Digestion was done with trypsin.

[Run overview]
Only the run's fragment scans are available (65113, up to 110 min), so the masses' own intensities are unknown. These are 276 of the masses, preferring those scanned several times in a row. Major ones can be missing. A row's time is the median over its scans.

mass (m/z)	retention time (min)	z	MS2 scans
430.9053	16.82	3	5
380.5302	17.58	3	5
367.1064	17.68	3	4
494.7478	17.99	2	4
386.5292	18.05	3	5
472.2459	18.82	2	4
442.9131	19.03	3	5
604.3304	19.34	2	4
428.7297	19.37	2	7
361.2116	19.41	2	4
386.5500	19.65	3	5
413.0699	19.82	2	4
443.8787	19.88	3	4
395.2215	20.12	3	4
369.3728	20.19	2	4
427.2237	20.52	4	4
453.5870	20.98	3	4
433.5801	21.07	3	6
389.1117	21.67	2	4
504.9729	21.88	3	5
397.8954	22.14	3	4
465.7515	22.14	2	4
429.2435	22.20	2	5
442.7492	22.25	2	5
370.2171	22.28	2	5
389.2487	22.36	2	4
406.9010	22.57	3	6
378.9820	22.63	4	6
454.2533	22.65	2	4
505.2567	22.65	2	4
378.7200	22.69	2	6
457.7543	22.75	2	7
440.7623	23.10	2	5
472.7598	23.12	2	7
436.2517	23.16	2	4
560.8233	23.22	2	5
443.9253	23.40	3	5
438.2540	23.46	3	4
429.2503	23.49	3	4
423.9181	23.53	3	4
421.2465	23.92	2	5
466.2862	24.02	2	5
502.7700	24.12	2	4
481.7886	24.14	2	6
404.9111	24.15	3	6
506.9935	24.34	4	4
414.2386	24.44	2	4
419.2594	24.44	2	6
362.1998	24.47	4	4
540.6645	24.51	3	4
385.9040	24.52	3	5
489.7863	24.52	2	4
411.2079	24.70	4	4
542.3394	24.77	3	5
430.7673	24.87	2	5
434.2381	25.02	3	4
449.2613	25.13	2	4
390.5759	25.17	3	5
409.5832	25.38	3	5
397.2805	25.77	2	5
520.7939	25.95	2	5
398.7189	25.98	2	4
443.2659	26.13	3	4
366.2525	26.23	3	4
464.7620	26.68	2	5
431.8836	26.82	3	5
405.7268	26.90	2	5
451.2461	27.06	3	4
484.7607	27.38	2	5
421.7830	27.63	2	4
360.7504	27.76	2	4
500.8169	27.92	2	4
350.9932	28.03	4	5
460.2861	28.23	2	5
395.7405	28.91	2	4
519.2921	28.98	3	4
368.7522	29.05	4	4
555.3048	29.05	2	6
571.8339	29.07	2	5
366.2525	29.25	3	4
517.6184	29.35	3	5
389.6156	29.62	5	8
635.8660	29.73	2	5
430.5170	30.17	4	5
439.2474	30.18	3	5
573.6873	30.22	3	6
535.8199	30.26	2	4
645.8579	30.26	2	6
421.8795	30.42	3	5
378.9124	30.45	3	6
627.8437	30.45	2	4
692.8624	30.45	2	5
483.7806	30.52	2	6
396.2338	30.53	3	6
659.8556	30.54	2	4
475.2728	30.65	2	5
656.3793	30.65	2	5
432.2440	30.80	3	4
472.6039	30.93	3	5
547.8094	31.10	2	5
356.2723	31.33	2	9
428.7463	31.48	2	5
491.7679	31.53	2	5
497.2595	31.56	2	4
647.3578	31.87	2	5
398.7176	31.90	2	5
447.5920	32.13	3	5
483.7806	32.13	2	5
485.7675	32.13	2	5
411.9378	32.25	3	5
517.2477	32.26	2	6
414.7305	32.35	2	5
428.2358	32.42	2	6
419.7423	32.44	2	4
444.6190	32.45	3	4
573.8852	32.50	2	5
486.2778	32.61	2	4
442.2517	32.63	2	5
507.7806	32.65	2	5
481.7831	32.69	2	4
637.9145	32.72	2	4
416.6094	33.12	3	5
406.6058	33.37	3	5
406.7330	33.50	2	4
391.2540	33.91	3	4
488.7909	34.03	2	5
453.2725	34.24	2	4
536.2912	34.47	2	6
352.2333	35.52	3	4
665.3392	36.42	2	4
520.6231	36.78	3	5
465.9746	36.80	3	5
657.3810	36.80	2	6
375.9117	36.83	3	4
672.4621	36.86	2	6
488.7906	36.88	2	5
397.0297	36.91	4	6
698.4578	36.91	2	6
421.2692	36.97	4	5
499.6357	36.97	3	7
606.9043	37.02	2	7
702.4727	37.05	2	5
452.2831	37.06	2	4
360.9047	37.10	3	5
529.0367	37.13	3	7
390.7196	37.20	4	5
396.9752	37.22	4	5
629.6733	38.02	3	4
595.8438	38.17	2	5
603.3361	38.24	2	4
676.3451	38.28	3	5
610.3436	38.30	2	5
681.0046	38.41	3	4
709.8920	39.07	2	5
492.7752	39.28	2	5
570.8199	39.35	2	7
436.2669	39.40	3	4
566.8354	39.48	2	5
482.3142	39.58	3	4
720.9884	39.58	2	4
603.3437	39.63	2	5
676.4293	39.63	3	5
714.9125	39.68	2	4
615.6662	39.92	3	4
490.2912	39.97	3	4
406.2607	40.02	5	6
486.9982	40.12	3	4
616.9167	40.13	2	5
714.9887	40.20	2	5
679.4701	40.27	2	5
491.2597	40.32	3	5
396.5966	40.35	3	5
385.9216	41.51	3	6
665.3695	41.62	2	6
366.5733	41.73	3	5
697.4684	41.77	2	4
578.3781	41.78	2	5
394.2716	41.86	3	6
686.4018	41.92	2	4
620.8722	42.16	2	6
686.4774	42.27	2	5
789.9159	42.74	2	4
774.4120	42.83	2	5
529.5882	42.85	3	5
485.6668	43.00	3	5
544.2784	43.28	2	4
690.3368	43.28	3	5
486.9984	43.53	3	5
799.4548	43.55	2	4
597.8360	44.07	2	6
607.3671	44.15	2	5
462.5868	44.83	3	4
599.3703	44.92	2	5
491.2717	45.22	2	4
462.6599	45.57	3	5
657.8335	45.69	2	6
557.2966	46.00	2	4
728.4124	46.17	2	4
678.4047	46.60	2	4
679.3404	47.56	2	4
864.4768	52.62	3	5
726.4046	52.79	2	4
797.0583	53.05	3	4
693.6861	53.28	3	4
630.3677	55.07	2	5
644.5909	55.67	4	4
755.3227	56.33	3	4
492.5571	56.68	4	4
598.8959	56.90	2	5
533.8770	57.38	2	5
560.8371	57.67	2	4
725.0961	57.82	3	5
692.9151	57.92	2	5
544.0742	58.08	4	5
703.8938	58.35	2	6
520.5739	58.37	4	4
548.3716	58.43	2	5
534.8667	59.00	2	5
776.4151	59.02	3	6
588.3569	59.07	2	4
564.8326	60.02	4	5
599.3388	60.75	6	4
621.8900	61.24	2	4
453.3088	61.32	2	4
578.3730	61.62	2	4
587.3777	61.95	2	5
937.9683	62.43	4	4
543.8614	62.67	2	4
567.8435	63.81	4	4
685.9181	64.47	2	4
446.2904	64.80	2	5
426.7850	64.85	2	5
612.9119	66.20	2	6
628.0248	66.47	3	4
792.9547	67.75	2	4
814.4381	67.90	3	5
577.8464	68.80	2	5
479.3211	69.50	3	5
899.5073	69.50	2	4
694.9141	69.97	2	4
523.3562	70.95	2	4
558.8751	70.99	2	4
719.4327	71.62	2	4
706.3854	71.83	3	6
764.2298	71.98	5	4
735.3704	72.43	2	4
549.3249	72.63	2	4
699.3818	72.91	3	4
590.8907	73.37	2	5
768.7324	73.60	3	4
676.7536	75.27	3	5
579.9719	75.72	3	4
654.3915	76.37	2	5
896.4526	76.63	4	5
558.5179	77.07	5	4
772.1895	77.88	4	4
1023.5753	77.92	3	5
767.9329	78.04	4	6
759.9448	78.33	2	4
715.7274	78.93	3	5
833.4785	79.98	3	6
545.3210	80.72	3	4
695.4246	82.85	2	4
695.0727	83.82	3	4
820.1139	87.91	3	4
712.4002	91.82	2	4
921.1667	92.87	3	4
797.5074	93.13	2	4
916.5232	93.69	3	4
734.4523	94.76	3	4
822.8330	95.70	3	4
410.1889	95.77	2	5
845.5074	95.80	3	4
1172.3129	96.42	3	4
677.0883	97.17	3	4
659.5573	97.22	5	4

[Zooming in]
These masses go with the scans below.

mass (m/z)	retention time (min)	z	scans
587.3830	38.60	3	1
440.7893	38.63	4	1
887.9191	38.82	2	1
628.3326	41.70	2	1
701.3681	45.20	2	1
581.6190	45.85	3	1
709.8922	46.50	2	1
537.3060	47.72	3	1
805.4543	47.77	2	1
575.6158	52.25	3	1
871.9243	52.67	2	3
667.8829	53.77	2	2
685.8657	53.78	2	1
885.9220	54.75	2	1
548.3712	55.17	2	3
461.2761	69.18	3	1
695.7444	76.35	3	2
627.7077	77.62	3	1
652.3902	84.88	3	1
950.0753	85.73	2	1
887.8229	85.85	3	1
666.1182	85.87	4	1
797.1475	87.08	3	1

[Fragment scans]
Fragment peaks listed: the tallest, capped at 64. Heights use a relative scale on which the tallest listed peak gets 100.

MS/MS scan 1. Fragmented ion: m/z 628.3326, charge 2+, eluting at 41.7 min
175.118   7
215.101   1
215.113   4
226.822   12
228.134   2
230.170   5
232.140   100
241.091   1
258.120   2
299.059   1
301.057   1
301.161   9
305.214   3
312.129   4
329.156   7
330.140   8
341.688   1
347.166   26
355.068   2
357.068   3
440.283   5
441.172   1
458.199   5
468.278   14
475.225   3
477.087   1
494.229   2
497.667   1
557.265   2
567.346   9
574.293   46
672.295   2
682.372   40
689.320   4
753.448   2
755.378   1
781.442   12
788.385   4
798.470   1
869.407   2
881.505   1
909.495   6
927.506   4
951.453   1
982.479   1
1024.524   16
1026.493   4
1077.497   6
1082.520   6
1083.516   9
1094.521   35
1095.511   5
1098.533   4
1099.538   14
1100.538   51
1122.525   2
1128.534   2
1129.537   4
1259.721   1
Fragment annotation: 175.12 is y1 +R | 232.14 is y2 +G | 347.17 is y3 +N[Deamidated] | 475.23 is y4 +Q | 574.29 is y5 +V | 689.32 is y6 +D | 788.39 is y7 +V | 468.28 is b1 +[TMTpro]-Y | 567.35 is b2 +V | 682.37 is b3 +D | 781.44 is b4 +V | 909.50 is b5 +Q | 1024.52 is b6 +N[Deamidated] | 215.11 is y2-17 | 329.16 is y3-18 | 330.14 is y3-17 | 458.20 is y4-17 | 557.27 is y5-17 | 672.30 is y6-17 | 440.28 is a1 | 753.45 is a4 | 881.51 is a5 | 215.10 is int(VD) | 228.13 is int(VQ) | 305.21 is intact tag
Sequences that fit: {"[TMTpro]-YVDVQN[Deamidated]GR": 0.99}

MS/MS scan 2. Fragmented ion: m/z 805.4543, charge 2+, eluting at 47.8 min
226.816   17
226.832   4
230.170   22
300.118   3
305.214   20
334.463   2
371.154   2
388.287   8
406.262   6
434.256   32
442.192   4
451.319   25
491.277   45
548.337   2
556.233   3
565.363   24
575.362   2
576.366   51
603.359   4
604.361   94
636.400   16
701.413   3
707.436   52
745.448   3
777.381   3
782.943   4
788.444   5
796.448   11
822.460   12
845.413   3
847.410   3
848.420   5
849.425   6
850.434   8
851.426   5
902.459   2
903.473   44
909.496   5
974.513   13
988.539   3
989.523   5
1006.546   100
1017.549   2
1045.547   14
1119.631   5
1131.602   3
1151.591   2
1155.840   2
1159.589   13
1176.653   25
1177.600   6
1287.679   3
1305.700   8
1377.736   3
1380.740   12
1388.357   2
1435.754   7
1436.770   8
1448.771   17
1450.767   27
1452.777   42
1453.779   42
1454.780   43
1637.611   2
Fragment annotation: 451.32 is y1 +K[TMTpro] | 565.36 is y2 +N | 636.40 is y3 +A | 707.44 is y4 +A | 822.46 is y5 +D | 909.50 is y6 +S | 1006.55 is y7 +P | 1119.63 is y8 +L | 1176.65 is y9 +G | 434.26 is b1 +[TMTpro]-E | 491.28 is b2 +G | 604.36 is b3 +L | 701.41 is b4 +P | 788.44 is b5 +S | 903.47 is b6 +D | 974.51 is b7 +A | 1045.55 is b8 +A | 1159.59 is b9 +N | 548.34 is y2-17 | 988.54 is y7-18 | 989.52 is y7-17 | 406.26 is a1 | 576.37 is a3 | 1017.55 is a8 | 1131.60 is a9 | 796.45 is precursor-18^2+ | 300.12 is int(PSD) | 371.15 is int(PSDA) | 442.19 is int(PSDAA) | 556.23 is int(PSDAAN) | 305.21 is intact tag
Sequences that fit: {"[TMTpro]-EGLPSDAANK[TMTpro]": 0.99}

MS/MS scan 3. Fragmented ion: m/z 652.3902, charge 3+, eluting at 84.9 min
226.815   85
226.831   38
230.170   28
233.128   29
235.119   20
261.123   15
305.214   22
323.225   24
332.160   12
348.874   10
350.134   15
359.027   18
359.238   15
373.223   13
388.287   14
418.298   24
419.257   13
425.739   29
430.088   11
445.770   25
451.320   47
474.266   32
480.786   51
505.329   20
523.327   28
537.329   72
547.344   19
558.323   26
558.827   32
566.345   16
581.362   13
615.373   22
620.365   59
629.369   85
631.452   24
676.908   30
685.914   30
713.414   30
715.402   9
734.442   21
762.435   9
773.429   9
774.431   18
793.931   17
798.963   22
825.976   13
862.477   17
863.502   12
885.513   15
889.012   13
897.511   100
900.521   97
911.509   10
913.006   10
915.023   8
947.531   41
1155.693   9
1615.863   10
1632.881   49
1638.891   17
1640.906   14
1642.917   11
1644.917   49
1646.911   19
Fragment annotation: 359.24 is y3 +LAR | 715.40 is y6 +VQE | 862.48 is y7 +F | 419.26 is b1 +[TMTpro]-N | 547.34 is b4^2+ +IK[TMTpro]E | 734.44 is b7^2+ +FVQ | 798.96 is b8^2+ +E | 305.21 is intact tag
Sequences that fit: {"[TMTpro]-NIK[TMTpro]EFVQELAR": 0.60}

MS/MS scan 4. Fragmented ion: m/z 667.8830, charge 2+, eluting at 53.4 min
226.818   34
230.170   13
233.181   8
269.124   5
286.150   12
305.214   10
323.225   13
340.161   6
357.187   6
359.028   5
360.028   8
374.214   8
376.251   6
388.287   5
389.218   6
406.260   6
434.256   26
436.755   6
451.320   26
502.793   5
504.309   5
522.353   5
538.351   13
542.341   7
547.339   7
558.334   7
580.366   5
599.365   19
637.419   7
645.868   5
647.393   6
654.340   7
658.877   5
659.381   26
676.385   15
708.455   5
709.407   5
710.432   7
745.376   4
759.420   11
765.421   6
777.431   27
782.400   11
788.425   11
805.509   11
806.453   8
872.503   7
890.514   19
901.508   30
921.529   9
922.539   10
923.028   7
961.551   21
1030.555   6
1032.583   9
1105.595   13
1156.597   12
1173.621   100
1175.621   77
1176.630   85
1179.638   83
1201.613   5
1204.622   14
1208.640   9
Fragment annotation: 374.21 is y3 +AQR | 558.33 is y5 +LA | 659.38 is y6 +T | 788.43 is y7 +E | 901.51 is y8 +I | 434.26 is b1 +[TMTpro]-E | 547.34 is b2 +I | 676.39 is b3 +E | 777.43 is b4 +T | 890.51 is b5 +L | 961.55 is b6 +A | 1032.58 is b7 +A | 286.15 is y2-17 | 357.19 is y3-17 | 759.42 is b4-18 | 872.50 is b5-18 | 406.26 is a1 | 658.88 is precursor-18^2+ | 305.21 is intact tag
Sequences that fit: {"[TMTpro]-EIETLAAQR": 0.99}

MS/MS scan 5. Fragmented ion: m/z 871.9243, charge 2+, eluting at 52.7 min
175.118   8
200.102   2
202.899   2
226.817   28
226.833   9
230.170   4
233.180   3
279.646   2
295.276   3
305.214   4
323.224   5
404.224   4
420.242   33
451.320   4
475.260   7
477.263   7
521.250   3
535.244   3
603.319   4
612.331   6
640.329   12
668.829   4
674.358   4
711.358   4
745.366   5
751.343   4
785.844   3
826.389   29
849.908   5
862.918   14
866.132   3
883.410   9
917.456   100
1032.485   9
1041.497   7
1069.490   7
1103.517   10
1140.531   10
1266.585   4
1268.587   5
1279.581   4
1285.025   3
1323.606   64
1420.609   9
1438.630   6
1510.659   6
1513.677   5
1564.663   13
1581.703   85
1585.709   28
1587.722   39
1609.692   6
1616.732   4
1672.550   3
Fragment annotation: 175.12 is y1 +R | 404.22 is y4 +GTA | 475.26 is y5 +A | 603.32 is y6 +Q | 674.36 is y7 +A | 917.46 is y9 +GW | 1032.49 is y10 +D | 1103.52 is y11 +A | 1266.59 is y12 +Y | 1323.61 is y13 +G | 420.24 is b1 +[TMTpro]-D | 477.26 is b2 +G | 640.33 is b3 +Y | 711.36 is b4 +A | 826.39 is b5 +D | 883.41 is b6 +G | 1069.49 is b7 +W | 1140.53 is b8 +A | 1268.59 is b9 +Q | 612.33 is a3 | 1041.50 is a7 | 862.92 is precursor-18^2+ | 200.10 is int(AQ) | 305.21 is intact tag
Sequences that fit: {"[TMTpro]-DGYADGWAQAGTAR": 0.99}

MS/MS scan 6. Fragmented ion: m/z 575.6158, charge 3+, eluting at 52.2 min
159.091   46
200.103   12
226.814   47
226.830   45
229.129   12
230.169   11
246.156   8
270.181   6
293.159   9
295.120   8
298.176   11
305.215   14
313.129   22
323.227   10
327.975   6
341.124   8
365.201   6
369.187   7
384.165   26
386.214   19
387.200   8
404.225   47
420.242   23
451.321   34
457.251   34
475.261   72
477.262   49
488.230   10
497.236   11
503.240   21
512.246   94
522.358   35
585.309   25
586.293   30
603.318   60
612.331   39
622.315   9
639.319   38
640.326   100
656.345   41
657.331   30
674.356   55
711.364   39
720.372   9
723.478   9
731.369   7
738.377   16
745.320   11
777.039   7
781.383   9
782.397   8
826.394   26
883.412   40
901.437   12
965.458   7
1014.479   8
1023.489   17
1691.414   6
Fragment annotation: none
Sequences that fit: no confident match

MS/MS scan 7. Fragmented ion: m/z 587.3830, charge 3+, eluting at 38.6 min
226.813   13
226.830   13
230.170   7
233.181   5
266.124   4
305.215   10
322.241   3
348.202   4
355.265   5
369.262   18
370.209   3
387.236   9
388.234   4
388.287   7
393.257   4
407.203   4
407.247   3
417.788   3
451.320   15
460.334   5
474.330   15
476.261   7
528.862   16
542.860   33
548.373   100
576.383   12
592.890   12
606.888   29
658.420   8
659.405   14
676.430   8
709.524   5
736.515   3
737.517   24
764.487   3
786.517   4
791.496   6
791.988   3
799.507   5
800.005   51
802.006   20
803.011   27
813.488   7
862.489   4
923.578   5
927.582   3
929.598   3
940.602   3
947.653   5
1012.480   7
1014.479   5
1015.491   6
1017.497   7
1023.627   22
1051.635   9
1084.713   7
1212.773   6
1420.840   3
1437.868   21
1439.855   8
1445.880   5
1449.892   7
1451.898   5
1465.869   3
Fragment annotation: 451.32 is y1 +K[TMTpro] | 548.37 is y2 +P | 676.43 is y3 +Q | 813.49 is y4 +H | 407.25 is y4^2+ | 1023.63 is y6 +PL | 737.52 is b1 +[TMTpro]-K[TMTpro] | 369.26 is b1^2+ | 417.79 is b2^2+ +P | 947.65 is b3 +L | 474.33 is b3^2+ | 1084.71 is b4 +H | 542.86 is b4^2+ | 1212.77 is b5 +Q | 606.89 is b5^2+ | 658.42 is y3-18 | 659.41 is y3-17 | 709.52 is a1 | 266.12 is int(HQ) | 348.20 is int(PLH) | 476.26 is int(PLHQ) | 305.22 is intact tag
Sequences that fit: {"[TMTpro]-K[TMTpro]PLHQPK[TMTpro]": 0.99}

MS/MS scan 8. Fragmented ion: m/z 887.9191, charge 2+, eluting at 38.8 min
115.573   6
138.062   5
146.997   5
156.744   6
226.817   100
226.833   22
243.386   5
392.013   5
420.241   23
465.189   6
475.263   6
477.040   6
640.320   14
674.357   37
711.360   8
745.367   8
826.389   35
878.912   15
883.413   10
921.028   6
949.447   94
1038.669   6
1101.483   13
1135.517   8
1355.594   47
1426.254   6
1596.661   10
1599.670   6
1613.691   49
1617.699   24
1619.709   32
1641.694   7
Against scan 5, this peptide measures about 31.99 Da heavier. Shared peaks include that scan's b1, b3, b4, b5, b6, y5 and y7. Shifted by that mass: scan 5's b7 to 1101.48, y9 to 949.45, y11 to 1135.52, y13 to 1355.59.
Fragment annotation: 475.26 is y5 | 674.36 is y7 +AQ | 949.45 is y9 +GW[Dioxidation] | 1135.52 is y11 +AD | 1355.59 is y13 +GY | 420.24 is b1 +[TMTpro]-D | 640.32 is b3 +GY | 711.36 is b4 +A | 826.39 is b5 +D | 883.41 is b6 +G | 1101.48 is b7 +W[Dioxidation] | 878.91 is precursor-18^2+
Sequences that fit: {"[TMTpro]-DGYADGW[Dioxidation]AQAGTAR": 0.90}

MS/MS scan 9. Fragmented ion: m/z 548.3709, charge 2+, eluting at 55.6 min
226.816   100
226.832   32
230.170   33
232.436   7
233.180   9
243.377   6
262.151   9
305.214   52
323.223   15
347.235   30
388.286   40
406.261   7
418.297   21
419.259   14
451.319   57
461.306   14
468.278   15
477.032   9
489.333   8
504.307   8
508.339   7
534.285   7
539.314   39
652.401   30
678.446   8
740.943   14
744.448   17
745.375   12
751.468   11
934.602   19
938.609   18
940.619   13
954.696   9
Fragment annotation: none
Sequences that fit: no confident match

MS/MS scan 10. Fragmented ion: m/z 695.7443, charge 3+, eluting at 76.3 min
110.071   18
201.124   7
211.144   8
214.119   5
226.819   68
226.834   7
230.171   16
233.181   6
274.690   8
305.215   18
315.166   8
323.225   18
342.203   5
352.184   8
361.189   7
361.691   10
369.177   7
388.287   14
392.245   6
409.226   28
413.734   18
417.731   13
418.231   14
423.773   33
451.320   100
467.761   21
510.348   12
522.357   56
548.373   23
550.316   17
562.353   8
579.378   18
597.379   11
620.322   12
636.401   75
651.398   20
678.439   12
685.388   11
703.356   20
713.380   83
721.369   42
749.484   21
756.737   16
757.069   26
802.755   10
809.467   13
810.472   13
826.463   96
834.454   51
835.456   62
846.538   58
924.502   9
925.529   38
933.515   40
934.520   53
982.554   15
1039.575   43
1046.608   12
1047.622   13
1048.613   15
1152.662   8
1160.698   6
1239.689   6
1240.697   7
Fragment annotation: 451.32 is y1 +K[TMTpro] | 579.38 is y2 +Q | 636.40 is y3 +G | 749.48 is y4 +L | 846.54 is y5 +P | 423.77 is y5^2+ | 1160.70 is y9 | 392.25 is b1 +[TMTpro]-S | 550.32 is b3 +TG | 713.38 is b4 +Y | 826.46 is b5 +L | 925.53 is b6 +V | 982.55 is b7 +G | 1039.58 is b8 +G | 1152.66 is b9 +I | 1239.69 is b10 +S | 562.35 is y2-17 | 685.39 is a4 | 201.12 is int(IS) | 211.14 is int(PL) | 214.12 is int(VGG) | 315.17 is int(GGIS) | 305.22 is intact tag | 1240.70 is b10 isotope
Sequences that fit: {"[TMTpro]-STGYLVGGISPLGQK[TMTpro]": 0.99}

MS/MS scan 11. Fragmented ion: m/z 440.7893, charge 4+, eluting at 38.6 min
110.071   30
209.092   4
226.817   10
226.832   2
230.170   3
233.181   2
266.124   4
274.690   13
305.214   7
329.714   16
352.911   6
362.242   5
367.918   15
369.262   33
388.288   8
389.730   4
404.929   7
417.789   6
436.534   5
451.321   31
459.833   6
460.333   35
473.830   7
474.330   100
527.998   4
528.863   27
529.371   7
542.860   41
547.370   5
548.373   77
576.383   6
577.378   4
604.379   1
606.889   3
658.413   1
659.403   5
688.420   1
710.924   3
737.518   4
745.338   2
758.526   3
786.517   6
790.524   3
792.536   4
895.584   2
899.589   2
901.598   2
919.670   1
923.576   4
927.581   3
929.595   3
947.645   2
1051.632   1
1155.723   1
Same neutral mass as scan 7, at another charge and at about the same time. The peaks in common include scan 7's b1, b1^2+, b2^2+, b3^2+, b4^2+, b5^2+, y1 and y2.
Fragment annotation: 451.32 is y1 +K[TMTpro] | 548.37 is y2 +P | 274.69 is y2^2+ | 737.52 is b1 +[TMTpro]-K[TMTpro] | 369.26 is b1^2+ | 417.79 is b2^2+ +P | 474.33 is b3^2+ +L | 542.86 is b4^2+ +H | 362.24 is b4^3+ | 606.89 is b5^2+ +Q | 404.93 is b5^3+ | 659.40 is y3-17 | 436.53 is precursor-17^4+ | 266.12 is int(HQ) | 110.07 is imm(H) | 305.21 is intact tag
Sequences that fit: {"[TMTpro]-K[TMTpro]PLHQPK[TMTpro]": 0.99}

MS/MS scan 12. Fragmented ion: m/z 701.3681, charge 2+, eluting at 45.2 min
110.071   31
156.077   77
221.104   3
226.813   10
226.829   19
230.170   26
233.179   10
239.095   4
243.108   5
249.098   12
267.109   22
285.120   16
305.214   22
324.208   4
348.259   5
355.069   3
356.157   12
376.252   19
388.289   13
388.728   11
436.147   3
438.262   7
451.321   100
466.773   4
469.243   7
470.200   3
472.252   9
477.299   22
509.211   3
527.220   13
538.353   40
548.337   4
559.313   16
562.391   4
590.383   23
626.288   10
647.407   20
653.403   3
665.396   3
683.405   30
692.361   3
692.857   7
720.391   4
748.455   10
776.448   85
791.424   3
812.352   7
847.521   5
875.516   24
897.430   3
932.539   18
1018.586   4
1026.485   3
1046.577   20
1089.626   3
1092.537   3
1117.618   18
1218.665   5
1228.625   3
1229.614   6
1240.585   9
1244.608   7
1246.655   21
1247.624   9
Fragment annotation: 156.08 is y1 +H | 285.12 is y2 +E | 356.16 is y3 +A | 470.20 is y4 +N | 527.22 is y5 +G | 626.29 is y6 +V | 812.35 is y8 +GE | 1026.49 is y10 +TL | 376.25 is b1 +[TMTpro]-A | 477.30 is b2 +T | 590.38 is b3 +L | 647.41 is b4 +G | 776.45 is b5 +E | 875.52 is b6 +V | 932.54 is b7 +G | 1046.58 is b8 +N | 1117.62 is b9 +A | 1246.66 is b10 +E | 267.11 is y2-18 | 509.21 is y5-18 | 348.26 is a1 | 562.39 is a3 | 748.46 is a5 | 847.52 is a6 | 1018.59 is a8 | 1089.63 is a9 | 1218.67 is a10 | 692.36 is precursor-18^2+ | 692.86 is precursor-17^2+ | 243.11 is int(GNA) | 110.07 is imm(H) | 305.21 is intact tag
Sequences that fit: {"[TMTpro]-ATLGEVGNAEH": 0.99}

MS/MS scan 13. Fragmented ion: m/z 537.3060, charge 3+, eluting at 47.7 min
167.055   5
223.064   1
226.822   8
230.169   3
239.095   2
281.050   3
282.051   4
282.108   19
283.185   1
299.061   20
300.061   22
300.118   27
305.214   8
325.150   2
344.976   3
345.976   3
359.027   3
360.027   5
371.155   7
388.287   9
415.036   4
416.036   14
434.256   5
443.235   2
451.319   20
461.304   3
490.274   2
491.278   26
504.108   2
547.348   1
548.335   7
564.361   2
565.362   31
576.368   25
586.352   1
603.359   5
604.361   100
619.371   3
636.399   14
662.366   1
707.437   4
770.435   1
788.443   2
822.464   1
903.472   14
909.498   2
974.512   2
The same neutral mass as scan 2, in a different charge state and at about the same time. Recurring here: scan 2's b6, b7, y1, y2, y3, y4, y5 and y6.
Fragment annotation: 451.32 is y1 +K[TMTpro] | 565.36 is y2 +N | 283.19 is y2^2+ | 636.40 is y3 +A | 707.44 is y4 +A | 822.46 is y5 +D | 909.50 is y6 +S | 434.26 is b1 +[TMTpro]-E | 491.28 is b2 +G | 604.36 is b3 +L | 788.44 is b5 +PS | 903.47 is b6 +D | 974.51 is b7 +A | 547.35 is y2-18 | 548.34 is y2-17 | 619.37 is y3-17 | 586.35 is b3-18 | 770.44 is b5-18 | 576.37 is a3 | 282.11 is int(PSD-18) | 300.12 is int(PSD) | 371.16 is int(PSDA) | 305.21 is intact tag
Sequences that fit: {"[TMTpro]-EGLPSDAANK[TMTpro]": 0.99}

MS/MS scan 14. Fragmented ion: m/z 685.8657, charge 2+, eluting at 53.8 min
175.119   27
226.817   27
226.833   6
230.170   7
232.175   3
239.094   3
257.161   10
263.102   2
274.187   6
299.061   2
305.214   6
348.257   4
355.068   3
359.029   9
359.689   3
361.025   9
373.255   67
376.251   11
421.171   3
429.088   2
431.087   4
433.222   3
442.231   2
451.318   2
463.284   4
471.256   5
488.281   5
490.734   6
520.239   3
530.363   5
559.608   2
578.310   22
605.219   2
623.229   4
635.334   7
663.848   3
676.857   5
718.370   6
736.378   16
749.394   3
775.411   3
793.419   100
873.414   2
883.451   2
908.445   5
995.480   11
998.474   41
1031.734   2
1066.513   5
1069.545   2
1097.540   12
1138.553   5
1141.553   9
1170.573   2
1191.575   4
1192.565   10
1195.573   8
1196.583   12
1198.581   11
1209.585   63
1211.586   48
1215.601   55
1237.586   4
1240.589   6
Fragment annotation: 175.12 is y1 +R | 274.19 is y2 +V | 373.26 is y3 +V | 488.28 is y4 +D | 793.42 is y7 +GTF | 908.45 is y8 +D | 995.48 is y9 +S | 376.25 is b1 +[TMTpro]-A | 463.28 is b2 +S | 578.31 is b3 +D | 635.33 is b4 +G | 736.38 is b5 +T | 883.45 is b6 +F | 998.47 is b7 +D | 1097.54 is b8 +V | 257.16 is y2-17 | 471.26 is y4-17 | 775.41 is y7-18 | 718.37 is b5-18 | 348.26 is a1 | 1069.55 is a8 | 676.86 is precursor-18^2+ | 263.10 is int(FD) | 421.17 is int(DGTF) | 305.21 is intact tag
Sequences that fit: {"[TMTpro]-ASDGTFDVVR": 0.99}

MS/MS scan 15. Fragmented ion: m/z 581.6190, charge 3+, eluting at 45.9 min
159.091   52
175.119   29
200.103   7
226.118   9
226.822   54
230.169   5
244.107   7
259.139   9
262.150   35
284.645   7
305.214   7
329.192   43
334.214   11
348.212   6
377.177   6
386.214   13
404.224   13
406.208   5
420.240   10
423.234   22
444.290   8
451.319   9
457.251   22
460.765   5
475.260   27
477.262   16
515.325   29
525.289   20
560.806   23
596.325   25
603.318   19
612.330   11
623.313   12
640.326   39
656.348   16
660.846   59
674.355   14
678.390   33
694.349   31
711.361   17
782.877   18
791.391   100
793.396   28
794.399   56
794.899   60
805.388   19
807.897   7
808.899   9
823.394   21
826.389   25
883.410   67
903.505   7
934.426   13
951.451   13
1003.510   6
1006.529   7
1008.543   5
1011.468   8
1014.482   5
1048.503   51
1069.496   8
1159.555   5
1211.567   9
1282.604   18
Same neutral mass as scan 5, in a different charge state, but 7 min earlier. The peaks in common include that scan's b5, b6, b7, y1, y4, y5, y6 and y7.
Fragment annotation: 175.12 is y1 +R | 404.22 is y4 +GTA | 475.26 is y5 +A | 603.32 is y6 +Q | 674.36 is y7 +A | 420.24 is b1 +[TMTpro]-D | 477.26 is b2 +G | 640.33 is b3 +Y | 711.36 is b4 +A | 826.39 is b5 +D | 883.41 is b6 +G | 1069.50 is b7 +W | 329.19 is y3-18 | 386.21 is y4-18 | 457.25 is y5-18 | 656.35 is y7-18 | 1014.48 is y10-18 | 612.33 is a3 | 159.09 is imm(W) | 305.21 is intact tag
Sequences that fit: {"[TMTpro]-DGYADGWAQAGTAR": 0.99}

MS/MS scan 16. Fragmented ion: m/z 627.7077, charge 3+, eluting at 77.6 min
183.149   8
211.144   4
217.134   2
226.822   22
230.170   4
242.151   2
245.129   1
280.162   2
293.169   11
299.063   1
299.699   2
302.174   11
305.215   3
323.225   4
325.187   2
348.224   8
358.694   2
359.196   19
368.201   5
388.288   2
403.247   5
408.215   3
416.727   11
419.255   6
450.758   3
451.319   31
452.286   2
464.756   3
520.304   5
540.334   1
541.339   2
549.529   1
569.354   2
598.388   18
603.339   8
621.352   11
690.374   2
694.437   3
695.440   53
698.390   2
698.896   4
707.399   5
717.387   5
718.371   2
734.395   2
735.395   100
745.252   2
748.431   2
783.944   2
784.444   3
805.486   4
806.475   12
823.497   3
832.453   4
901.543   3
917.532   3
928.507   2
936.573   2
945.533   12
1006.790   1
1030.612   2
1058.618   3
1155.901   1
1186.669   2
Fragment annotation: 451.32 is y1 +K[TMTpro] | 598.39 is y2 +F | 299.70 is y2^2+ | 695.44 is y3 +P | 348.22 is y3^2+ | 823.50 is y4 +Q | 936.57 is y5 +L | 419.26 is b1 +[TMTpro]-N | 520.30 is b2 +T | 621.35 is b3 +T | 735.40 is b4 +N | 832.45 is b5 +P | 945.53 is b6 +L | 1058.62 is b7 +L | 1186.67 is b8 +Q | 805.49 is y4-18 | 806.48 is y4-17 | 603.34 is b3-18 | 717.39 is b4-18 | 718.37 is b4-17 | 928.51 is b6-17 | 707.40 is a4 | 917.53 is a6 | 183.15 is int(PL-28) | 211.14 is int(PL) | 217.13 is int(PF-28) | 242.15 is int(LQ) | 245.13 is int(PF) | 325.19 is int(NPL) | 452.29 is int(PLLQ) | 305.22 is intact tag
Sequences that fit: {"[TMTpro]-NTTNPLLQPFK[TMTpro]": 0.99}

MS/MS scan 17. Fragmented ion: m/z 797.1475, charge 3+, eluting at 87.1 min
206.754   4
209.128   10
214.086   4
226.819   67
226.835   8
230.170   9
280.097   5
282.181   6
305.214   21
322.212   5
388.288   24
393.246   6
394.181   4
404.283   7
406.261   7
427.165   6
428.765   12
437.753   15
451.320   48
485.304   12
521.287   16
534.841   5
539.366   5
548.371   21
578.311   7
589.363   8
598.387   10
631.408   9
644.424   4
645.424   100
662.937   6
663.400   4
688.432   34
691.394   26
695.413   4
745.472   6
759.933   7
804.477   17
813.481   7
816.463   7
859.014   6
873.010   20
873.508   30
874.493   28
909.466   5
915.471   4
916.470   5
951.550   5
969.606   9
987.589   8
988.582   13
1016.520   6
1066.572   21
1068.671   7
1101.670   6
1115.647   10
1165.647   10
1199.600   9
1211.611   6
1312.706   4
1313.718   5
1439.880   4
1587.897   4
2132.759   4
Fragment annotation: 451.32 is y1 +K[TMTpro] | 548.37 is y2 +P | 645.42 is y3 +P | 539.37 is y4^2+ +K[TMTpro] | 406.26 is b1 +[TMTpro]-T | 521.29 is b2 +D | 578.31 is b3 +G | 691.39 is b4 +I | 804.48 is b5 +L | 951.55 is b6 +F | 1066.57 is b7 +D | 1165.65 is b8 +V | 1312.71 is b9 +F | 873.01 is b10^2+ +K[TMTpro] | 663.40 is a4 | 305.21 is intact tag | 873.51 is b10^2+ isotope | 1313.72 is b9 isotope
Sequences that fit: {"[TMTpro]-TDGILFDVFK[TMTpro]PPK[TMTpro]": 0.99}

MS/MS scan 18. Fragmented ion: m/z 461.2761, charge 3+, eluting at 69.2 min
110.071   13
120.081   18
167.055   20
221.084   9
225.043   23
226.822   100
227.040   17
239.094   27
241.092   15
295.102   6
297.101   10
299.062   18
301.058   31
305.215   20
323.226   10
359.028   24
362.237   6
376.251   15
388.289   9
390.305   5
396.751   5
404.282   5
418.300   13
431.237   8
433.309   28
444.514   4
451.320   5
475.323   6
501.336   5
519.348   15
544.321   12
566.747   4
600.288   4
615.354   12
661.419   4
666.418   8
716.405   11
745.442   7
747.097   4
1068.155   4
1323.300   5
Fragment annotation: 431.24 is y3 +QQR | 544.32 is y4 +L | 615.35 is y5 +A | 716.41 is y6 +T | 418.30 is b1 +[TMTpro]-L | 519.35 is b2 +T | 666.42 is b3 +F | 501.34 is b2-18 | 390.31 is a1 | 120.08 is imm(F) | 305.22 is intact tag
Sequences that fit: {"[TMTpro]-LTFTALQQR": 0.99}

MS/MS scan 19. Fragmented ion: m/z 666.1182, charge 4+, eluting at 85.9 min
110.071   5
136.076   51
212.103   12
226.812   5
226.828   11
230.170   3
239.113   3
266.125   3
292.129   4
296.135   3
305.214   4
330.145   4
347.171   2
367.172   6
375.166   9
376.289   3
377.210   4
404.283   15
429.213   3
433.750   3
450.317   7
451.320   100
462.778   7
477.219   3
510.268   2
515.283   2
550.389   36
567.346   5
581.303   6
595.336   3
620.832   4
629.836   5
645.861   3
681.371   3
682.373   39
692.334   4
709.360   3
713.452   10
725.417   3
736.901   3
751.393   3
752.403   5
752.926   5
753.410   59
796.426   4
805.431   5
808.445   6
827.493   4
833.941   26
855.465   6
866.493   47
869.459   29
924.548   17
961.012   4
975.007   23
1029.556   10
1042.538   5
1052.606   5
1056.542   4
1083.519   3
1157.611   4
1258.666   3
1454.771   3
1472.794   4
Fragment annotation: 451.32 is y1 +K[TMTpro] | 550.39 is y2 +V | 713.45 is y3 +Y | 827.49 is y4 +N | 924.55 is y5 +P | 462.78 is y5^2+ | 1052.61 is y7 +GA | 595.34 is y8^2+ +H | 645.86 is y9^2+ +T | 752.93 is y11^2+ +TI | 404.28 is b1 +[TMTpro]-V | 567.35 is b2 +Y | 682.37 is b3 +D | 753.41 is b4 +A | 866.49 is b5 +L | 1029.56 is b6 +Y | 1157.61 is b7 +Q | 1258.67 is b8 +T | 1472.79 is b10 +IT | 805.43 is b11^2+ +H | 833.94 is b12^2+ +G | 869.46 is b13^2+ +A | 975.01 is b15^2+ +PN | 1056.54 is b16^2+ +Y | 808.45 is y12-17^2+ | 796.43 is b11-18^2+ | 376.29 is a1 | 725.42 is a4 | 212.10 is int(PN) | 239.11 is int(TH) | 266.13 is int(HGA) | 292.13 is int(YQ) | 296.14 is int(THG) | 367.17 is int(THGA) | 375.17 is int(PNY) | 110.07 is imm(H) | 136.08 is imm(Y) | 305.21 is intact tag
Sequences that fit: {"[TMTpro]-VYDALYQTITHGAPNYVK[TMTpro]": 0.99}

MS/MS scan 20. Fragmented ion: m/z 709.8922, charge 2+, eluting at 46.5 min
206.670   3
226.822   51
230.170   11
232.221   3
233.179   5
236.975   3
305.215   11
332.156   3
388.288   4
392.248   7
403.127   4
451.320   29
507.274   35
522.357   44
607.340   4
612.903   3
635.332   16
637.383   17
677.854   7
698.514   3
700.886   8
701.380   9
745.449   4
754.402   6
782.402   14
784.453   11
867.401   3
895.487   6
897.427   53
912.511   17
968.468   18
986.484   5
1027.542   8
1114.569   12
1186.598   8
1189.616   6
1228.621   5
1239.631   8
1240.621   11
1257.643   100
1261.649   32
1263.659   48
Fragment annotation: 451.32 is y1 +K[TMTpro] | 522.36 is y2 +A | 637.38 is y3 +D | 784.45 is y4 +F | 912.51 is y5 +Q | 1027.54 is y6 +D | 392.25 is b1 +[TMTpro]-S | 507.27 is b2 +D | 635.33 is b3 +Q | 782.40 is b4 +F | 897.43 is b5 +D | 968.47 is b6 +A | 895.49 is y5-17 | 607.34 is a3 | 754.40 is a4 | 700.89 is precursor-18^2+ | 701.38 is precursor-17^2+ | 305.22 is intact tag
Sequences that fit: {"[TMTpro]-SDQFDAK[TMTpro]": 0.99}

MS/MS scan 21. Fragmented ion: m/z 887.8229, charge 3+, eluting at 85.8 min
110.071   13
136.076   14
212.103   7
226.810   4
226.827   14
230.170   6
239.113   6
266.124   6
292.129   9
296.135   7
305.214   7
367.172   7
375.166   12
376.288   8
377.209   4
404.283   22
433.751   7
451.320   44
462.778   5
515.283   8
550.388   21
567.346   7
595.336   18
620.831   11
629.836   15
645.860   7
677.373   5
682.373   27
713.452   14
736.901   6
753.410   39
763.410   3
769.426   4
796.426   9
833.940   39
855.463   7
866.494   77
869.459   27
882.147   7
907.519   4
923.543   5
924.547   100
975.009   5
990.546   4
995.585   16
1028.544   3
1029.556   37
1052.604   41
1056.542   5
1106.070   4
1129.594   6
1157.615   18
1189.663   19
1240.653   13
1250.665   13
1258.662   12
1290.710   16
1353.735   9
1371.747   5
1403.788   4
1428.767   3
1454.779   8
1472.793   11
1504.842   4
Same neutral mass as scan 19, at another charge and at about the same time. Recurring here: scan 19's y1, y2, y3, y5, y5^2+, y7, y8^2+ and y9^2+.
Fragment annotation: 451.32 is y1 +K[TMTpro] | 550.39 is y2 +V | 713.45 is y3 +Y | 924.55 is y5 +PN | 462.78 is y5^2+ | 995.59 is y6 +A | 1052.60 is y7 +G | 1189.66 is y8 +H | 595.34 is y8^2+ | 1290.71 is y9 +T | 645.86 is y9^2+ | 1403.79 is y10 +I | 1504.84 is y11 +T | 990.55 is y15^2+ | 1129.59 is y17^2+ +YD | 404.28 is b1 +[TMTpro]-V | 567.35 is b2 +Y | 682.37 is b3 +D | 753.41 is b4 +A | 866.49 is b5 +L | 1029.56 is b6 +Y | 1157.62 is b7 +Q | 1258.66 is b8 +T | 1371.75 is b9 +I | 1472.79 is b10 +T | 833.94 is b12^2+ +HG | 869.46 is b13^2+ +A | 975.01 is b15^2+ +PN | 1056.54 is b16^2+ +Y | 1106.07 is b17^2+ +V | 907.52 is y5-17 | 1240.65 is b8-18 | 1353.74 is b9-18 | 1454.78 is b10-18 | 796.43 is b11-18^2+ | 376.29 is a1 | 882.15 is precursor-17^3+ | 212.10 is int(PN) | 239.11 is int(TH) | 266.12 is int(HGA) | 292.13 is int(YQ) | 296.14 is int(THG) | 367.17 is int(THGA) | 375.17 is int(PNY) | 110.07 is imm(H) | 136.08 is imm(Y) | 305.21 is intact tag
Sequences that fit: {"[TMTpro]-VYDALYQTITHGAPNYVK[TMTpro]": 0.99}

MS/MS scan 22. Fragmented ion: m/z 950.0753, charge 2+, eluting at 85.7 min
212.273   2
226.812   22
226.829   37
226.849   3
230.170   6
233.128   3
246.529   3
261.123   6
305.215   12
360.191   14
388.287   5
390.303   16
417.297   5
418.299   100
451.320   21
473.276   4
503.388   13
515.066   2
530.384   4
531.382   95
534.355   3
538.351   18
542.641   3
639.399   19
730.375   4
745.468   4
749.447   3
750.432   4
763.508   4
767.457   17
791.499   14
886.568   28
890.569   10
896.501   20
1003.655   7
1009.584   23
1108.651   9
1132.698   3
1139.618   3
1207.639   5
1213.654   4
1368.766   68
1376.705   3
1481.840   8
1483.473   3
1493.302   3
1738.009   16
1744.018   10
Fragment annotation: 451.32 is y1 +K[TMTpro] | 538.35 is y2 +S | 639.40 is y3 +T | 767.46 is y4 +Q | 896.50 is y5 +E | 1009.58 is y6 +I | 1108.65 is y7 +V | 1368.77 is y9 +PY | 1481.84 is y10 +I | 418.30 is b1 +[TMTpro]-L | 531.38 is b2 +I | 791.50 is b4 +PY | 890.57 is b5 +V | 1003.66 is b6 +I | 1132.70 is b7 +E | 749.45 is y4-18 | 750.43 is y4-17 | 390.30 is a1 | 503.39 is a2 | 763.51 is a4 | 233.13 is int(PY-28) | 261.12 is int(PY) | 360.19 is int(PYV) | 473.28 is int(IPYV) | 730.38 is int(PYVIEQ) | 305.22 is intact tag
Sequences that fit: {"[TMTpro]-LIPYVIEQTSK[TMTpro]": 0.99}

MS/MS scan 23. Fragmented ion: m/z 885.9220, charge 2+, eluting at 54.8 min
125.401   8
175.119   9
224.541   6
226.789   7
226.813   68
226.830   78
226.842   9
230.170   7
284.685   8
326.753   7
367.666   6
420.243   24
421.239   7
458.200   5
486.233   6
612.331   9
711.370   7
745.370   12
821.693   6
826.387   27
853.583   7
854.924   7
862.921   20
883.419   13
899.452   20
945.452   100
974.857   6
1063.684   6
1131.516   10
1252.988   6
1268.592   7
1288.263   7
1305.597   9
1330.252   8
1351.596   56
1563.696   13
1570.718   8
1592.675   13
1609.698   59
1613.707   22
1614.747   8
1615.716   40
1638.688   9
Against scan 15, this peptide measures about 27.99 Da heavier. Shared peaks include that scan's b1, b4, b5, b6 and y1.
Fragment annotation: 175.12 is y1 +R | 945.45 is y9 | 1131.52 is y11 +AD | 1351.60 is y13 +GY | 420.24 is b1 +[TMTpro]-D | 711.37 is b4 +GYA | 826.39 is b5 +D | 883.42 is b6 +G | 1268.59 is b9 +WAQ | 486.23 is y5-17 | 612.33 is a3
Sequences that fit: {"[TMTpro]-DGYADGWAQAGT[Formyl]AR": 0.85}

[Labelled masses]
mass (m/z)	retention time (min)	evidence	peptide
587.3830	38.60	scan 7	[TMTpro]-K[TMTpro]PLHQPK[TMTpro]
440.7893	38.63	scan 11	[TMTpro]-K[TMTpro]PLHQPK[TMTpro]
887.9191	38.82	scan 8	[TMTpro]-DGYADGW[Dioxidation]AQAGTAR
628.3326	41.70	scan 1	[TMTpro]-YVDVQN[Deamidated]GR
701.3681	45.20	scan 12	[TMTpro]-ATLGEVGNAEH
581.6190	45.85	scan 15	[TMTpro]-DGYADGWAQAGTAR
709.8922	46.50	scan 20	[TMTpro]-SDQFDAK[TMTpro]
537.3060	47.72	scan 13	[TMTpro]-EGLPSDAANK[TMTpro]
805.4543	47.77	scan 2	[TMTpro]-EGLPSDAANK[TMTpro]
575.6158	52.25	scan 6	not assigned
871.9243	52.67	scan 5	[TMTpro]-DGYADGWAQAGTAR
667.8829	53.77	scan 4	[TMTpro]-EIETLAAQR
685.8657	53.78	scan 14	[TMTpro]-ASDGTFDVVR
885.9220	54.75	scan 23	[TMTpro]-DGYADGWAQAGT[Formyl]AR
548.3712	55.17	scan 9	not assigned
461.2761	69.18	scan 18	[TMTpro]-LTFTALQQR
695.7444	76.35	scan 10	[TMTpro]-STGYLVGGISPLGQK[TMTpro]
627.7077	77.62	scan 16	[TMTpro]-NTTNPLLQPFK[TMTpro]
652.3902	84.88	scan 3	[TMTpro]-NIK[TMTpro]EFVQELAR (uncertain)
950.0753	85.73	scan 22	[TMTpro]-LIPYVIEQTSK[TMTpro]
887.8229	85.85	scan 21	[TMTpro]-VYDALYQTITHGAPNYVK[TMTpro]
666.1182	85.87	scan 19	[TMTpro]-VYDALYQTITHGAPNYVK[TMTpro]
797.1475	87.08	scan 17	[TMTpro]-TDGILFDVFK[TMTpro]PPK[TMTpro]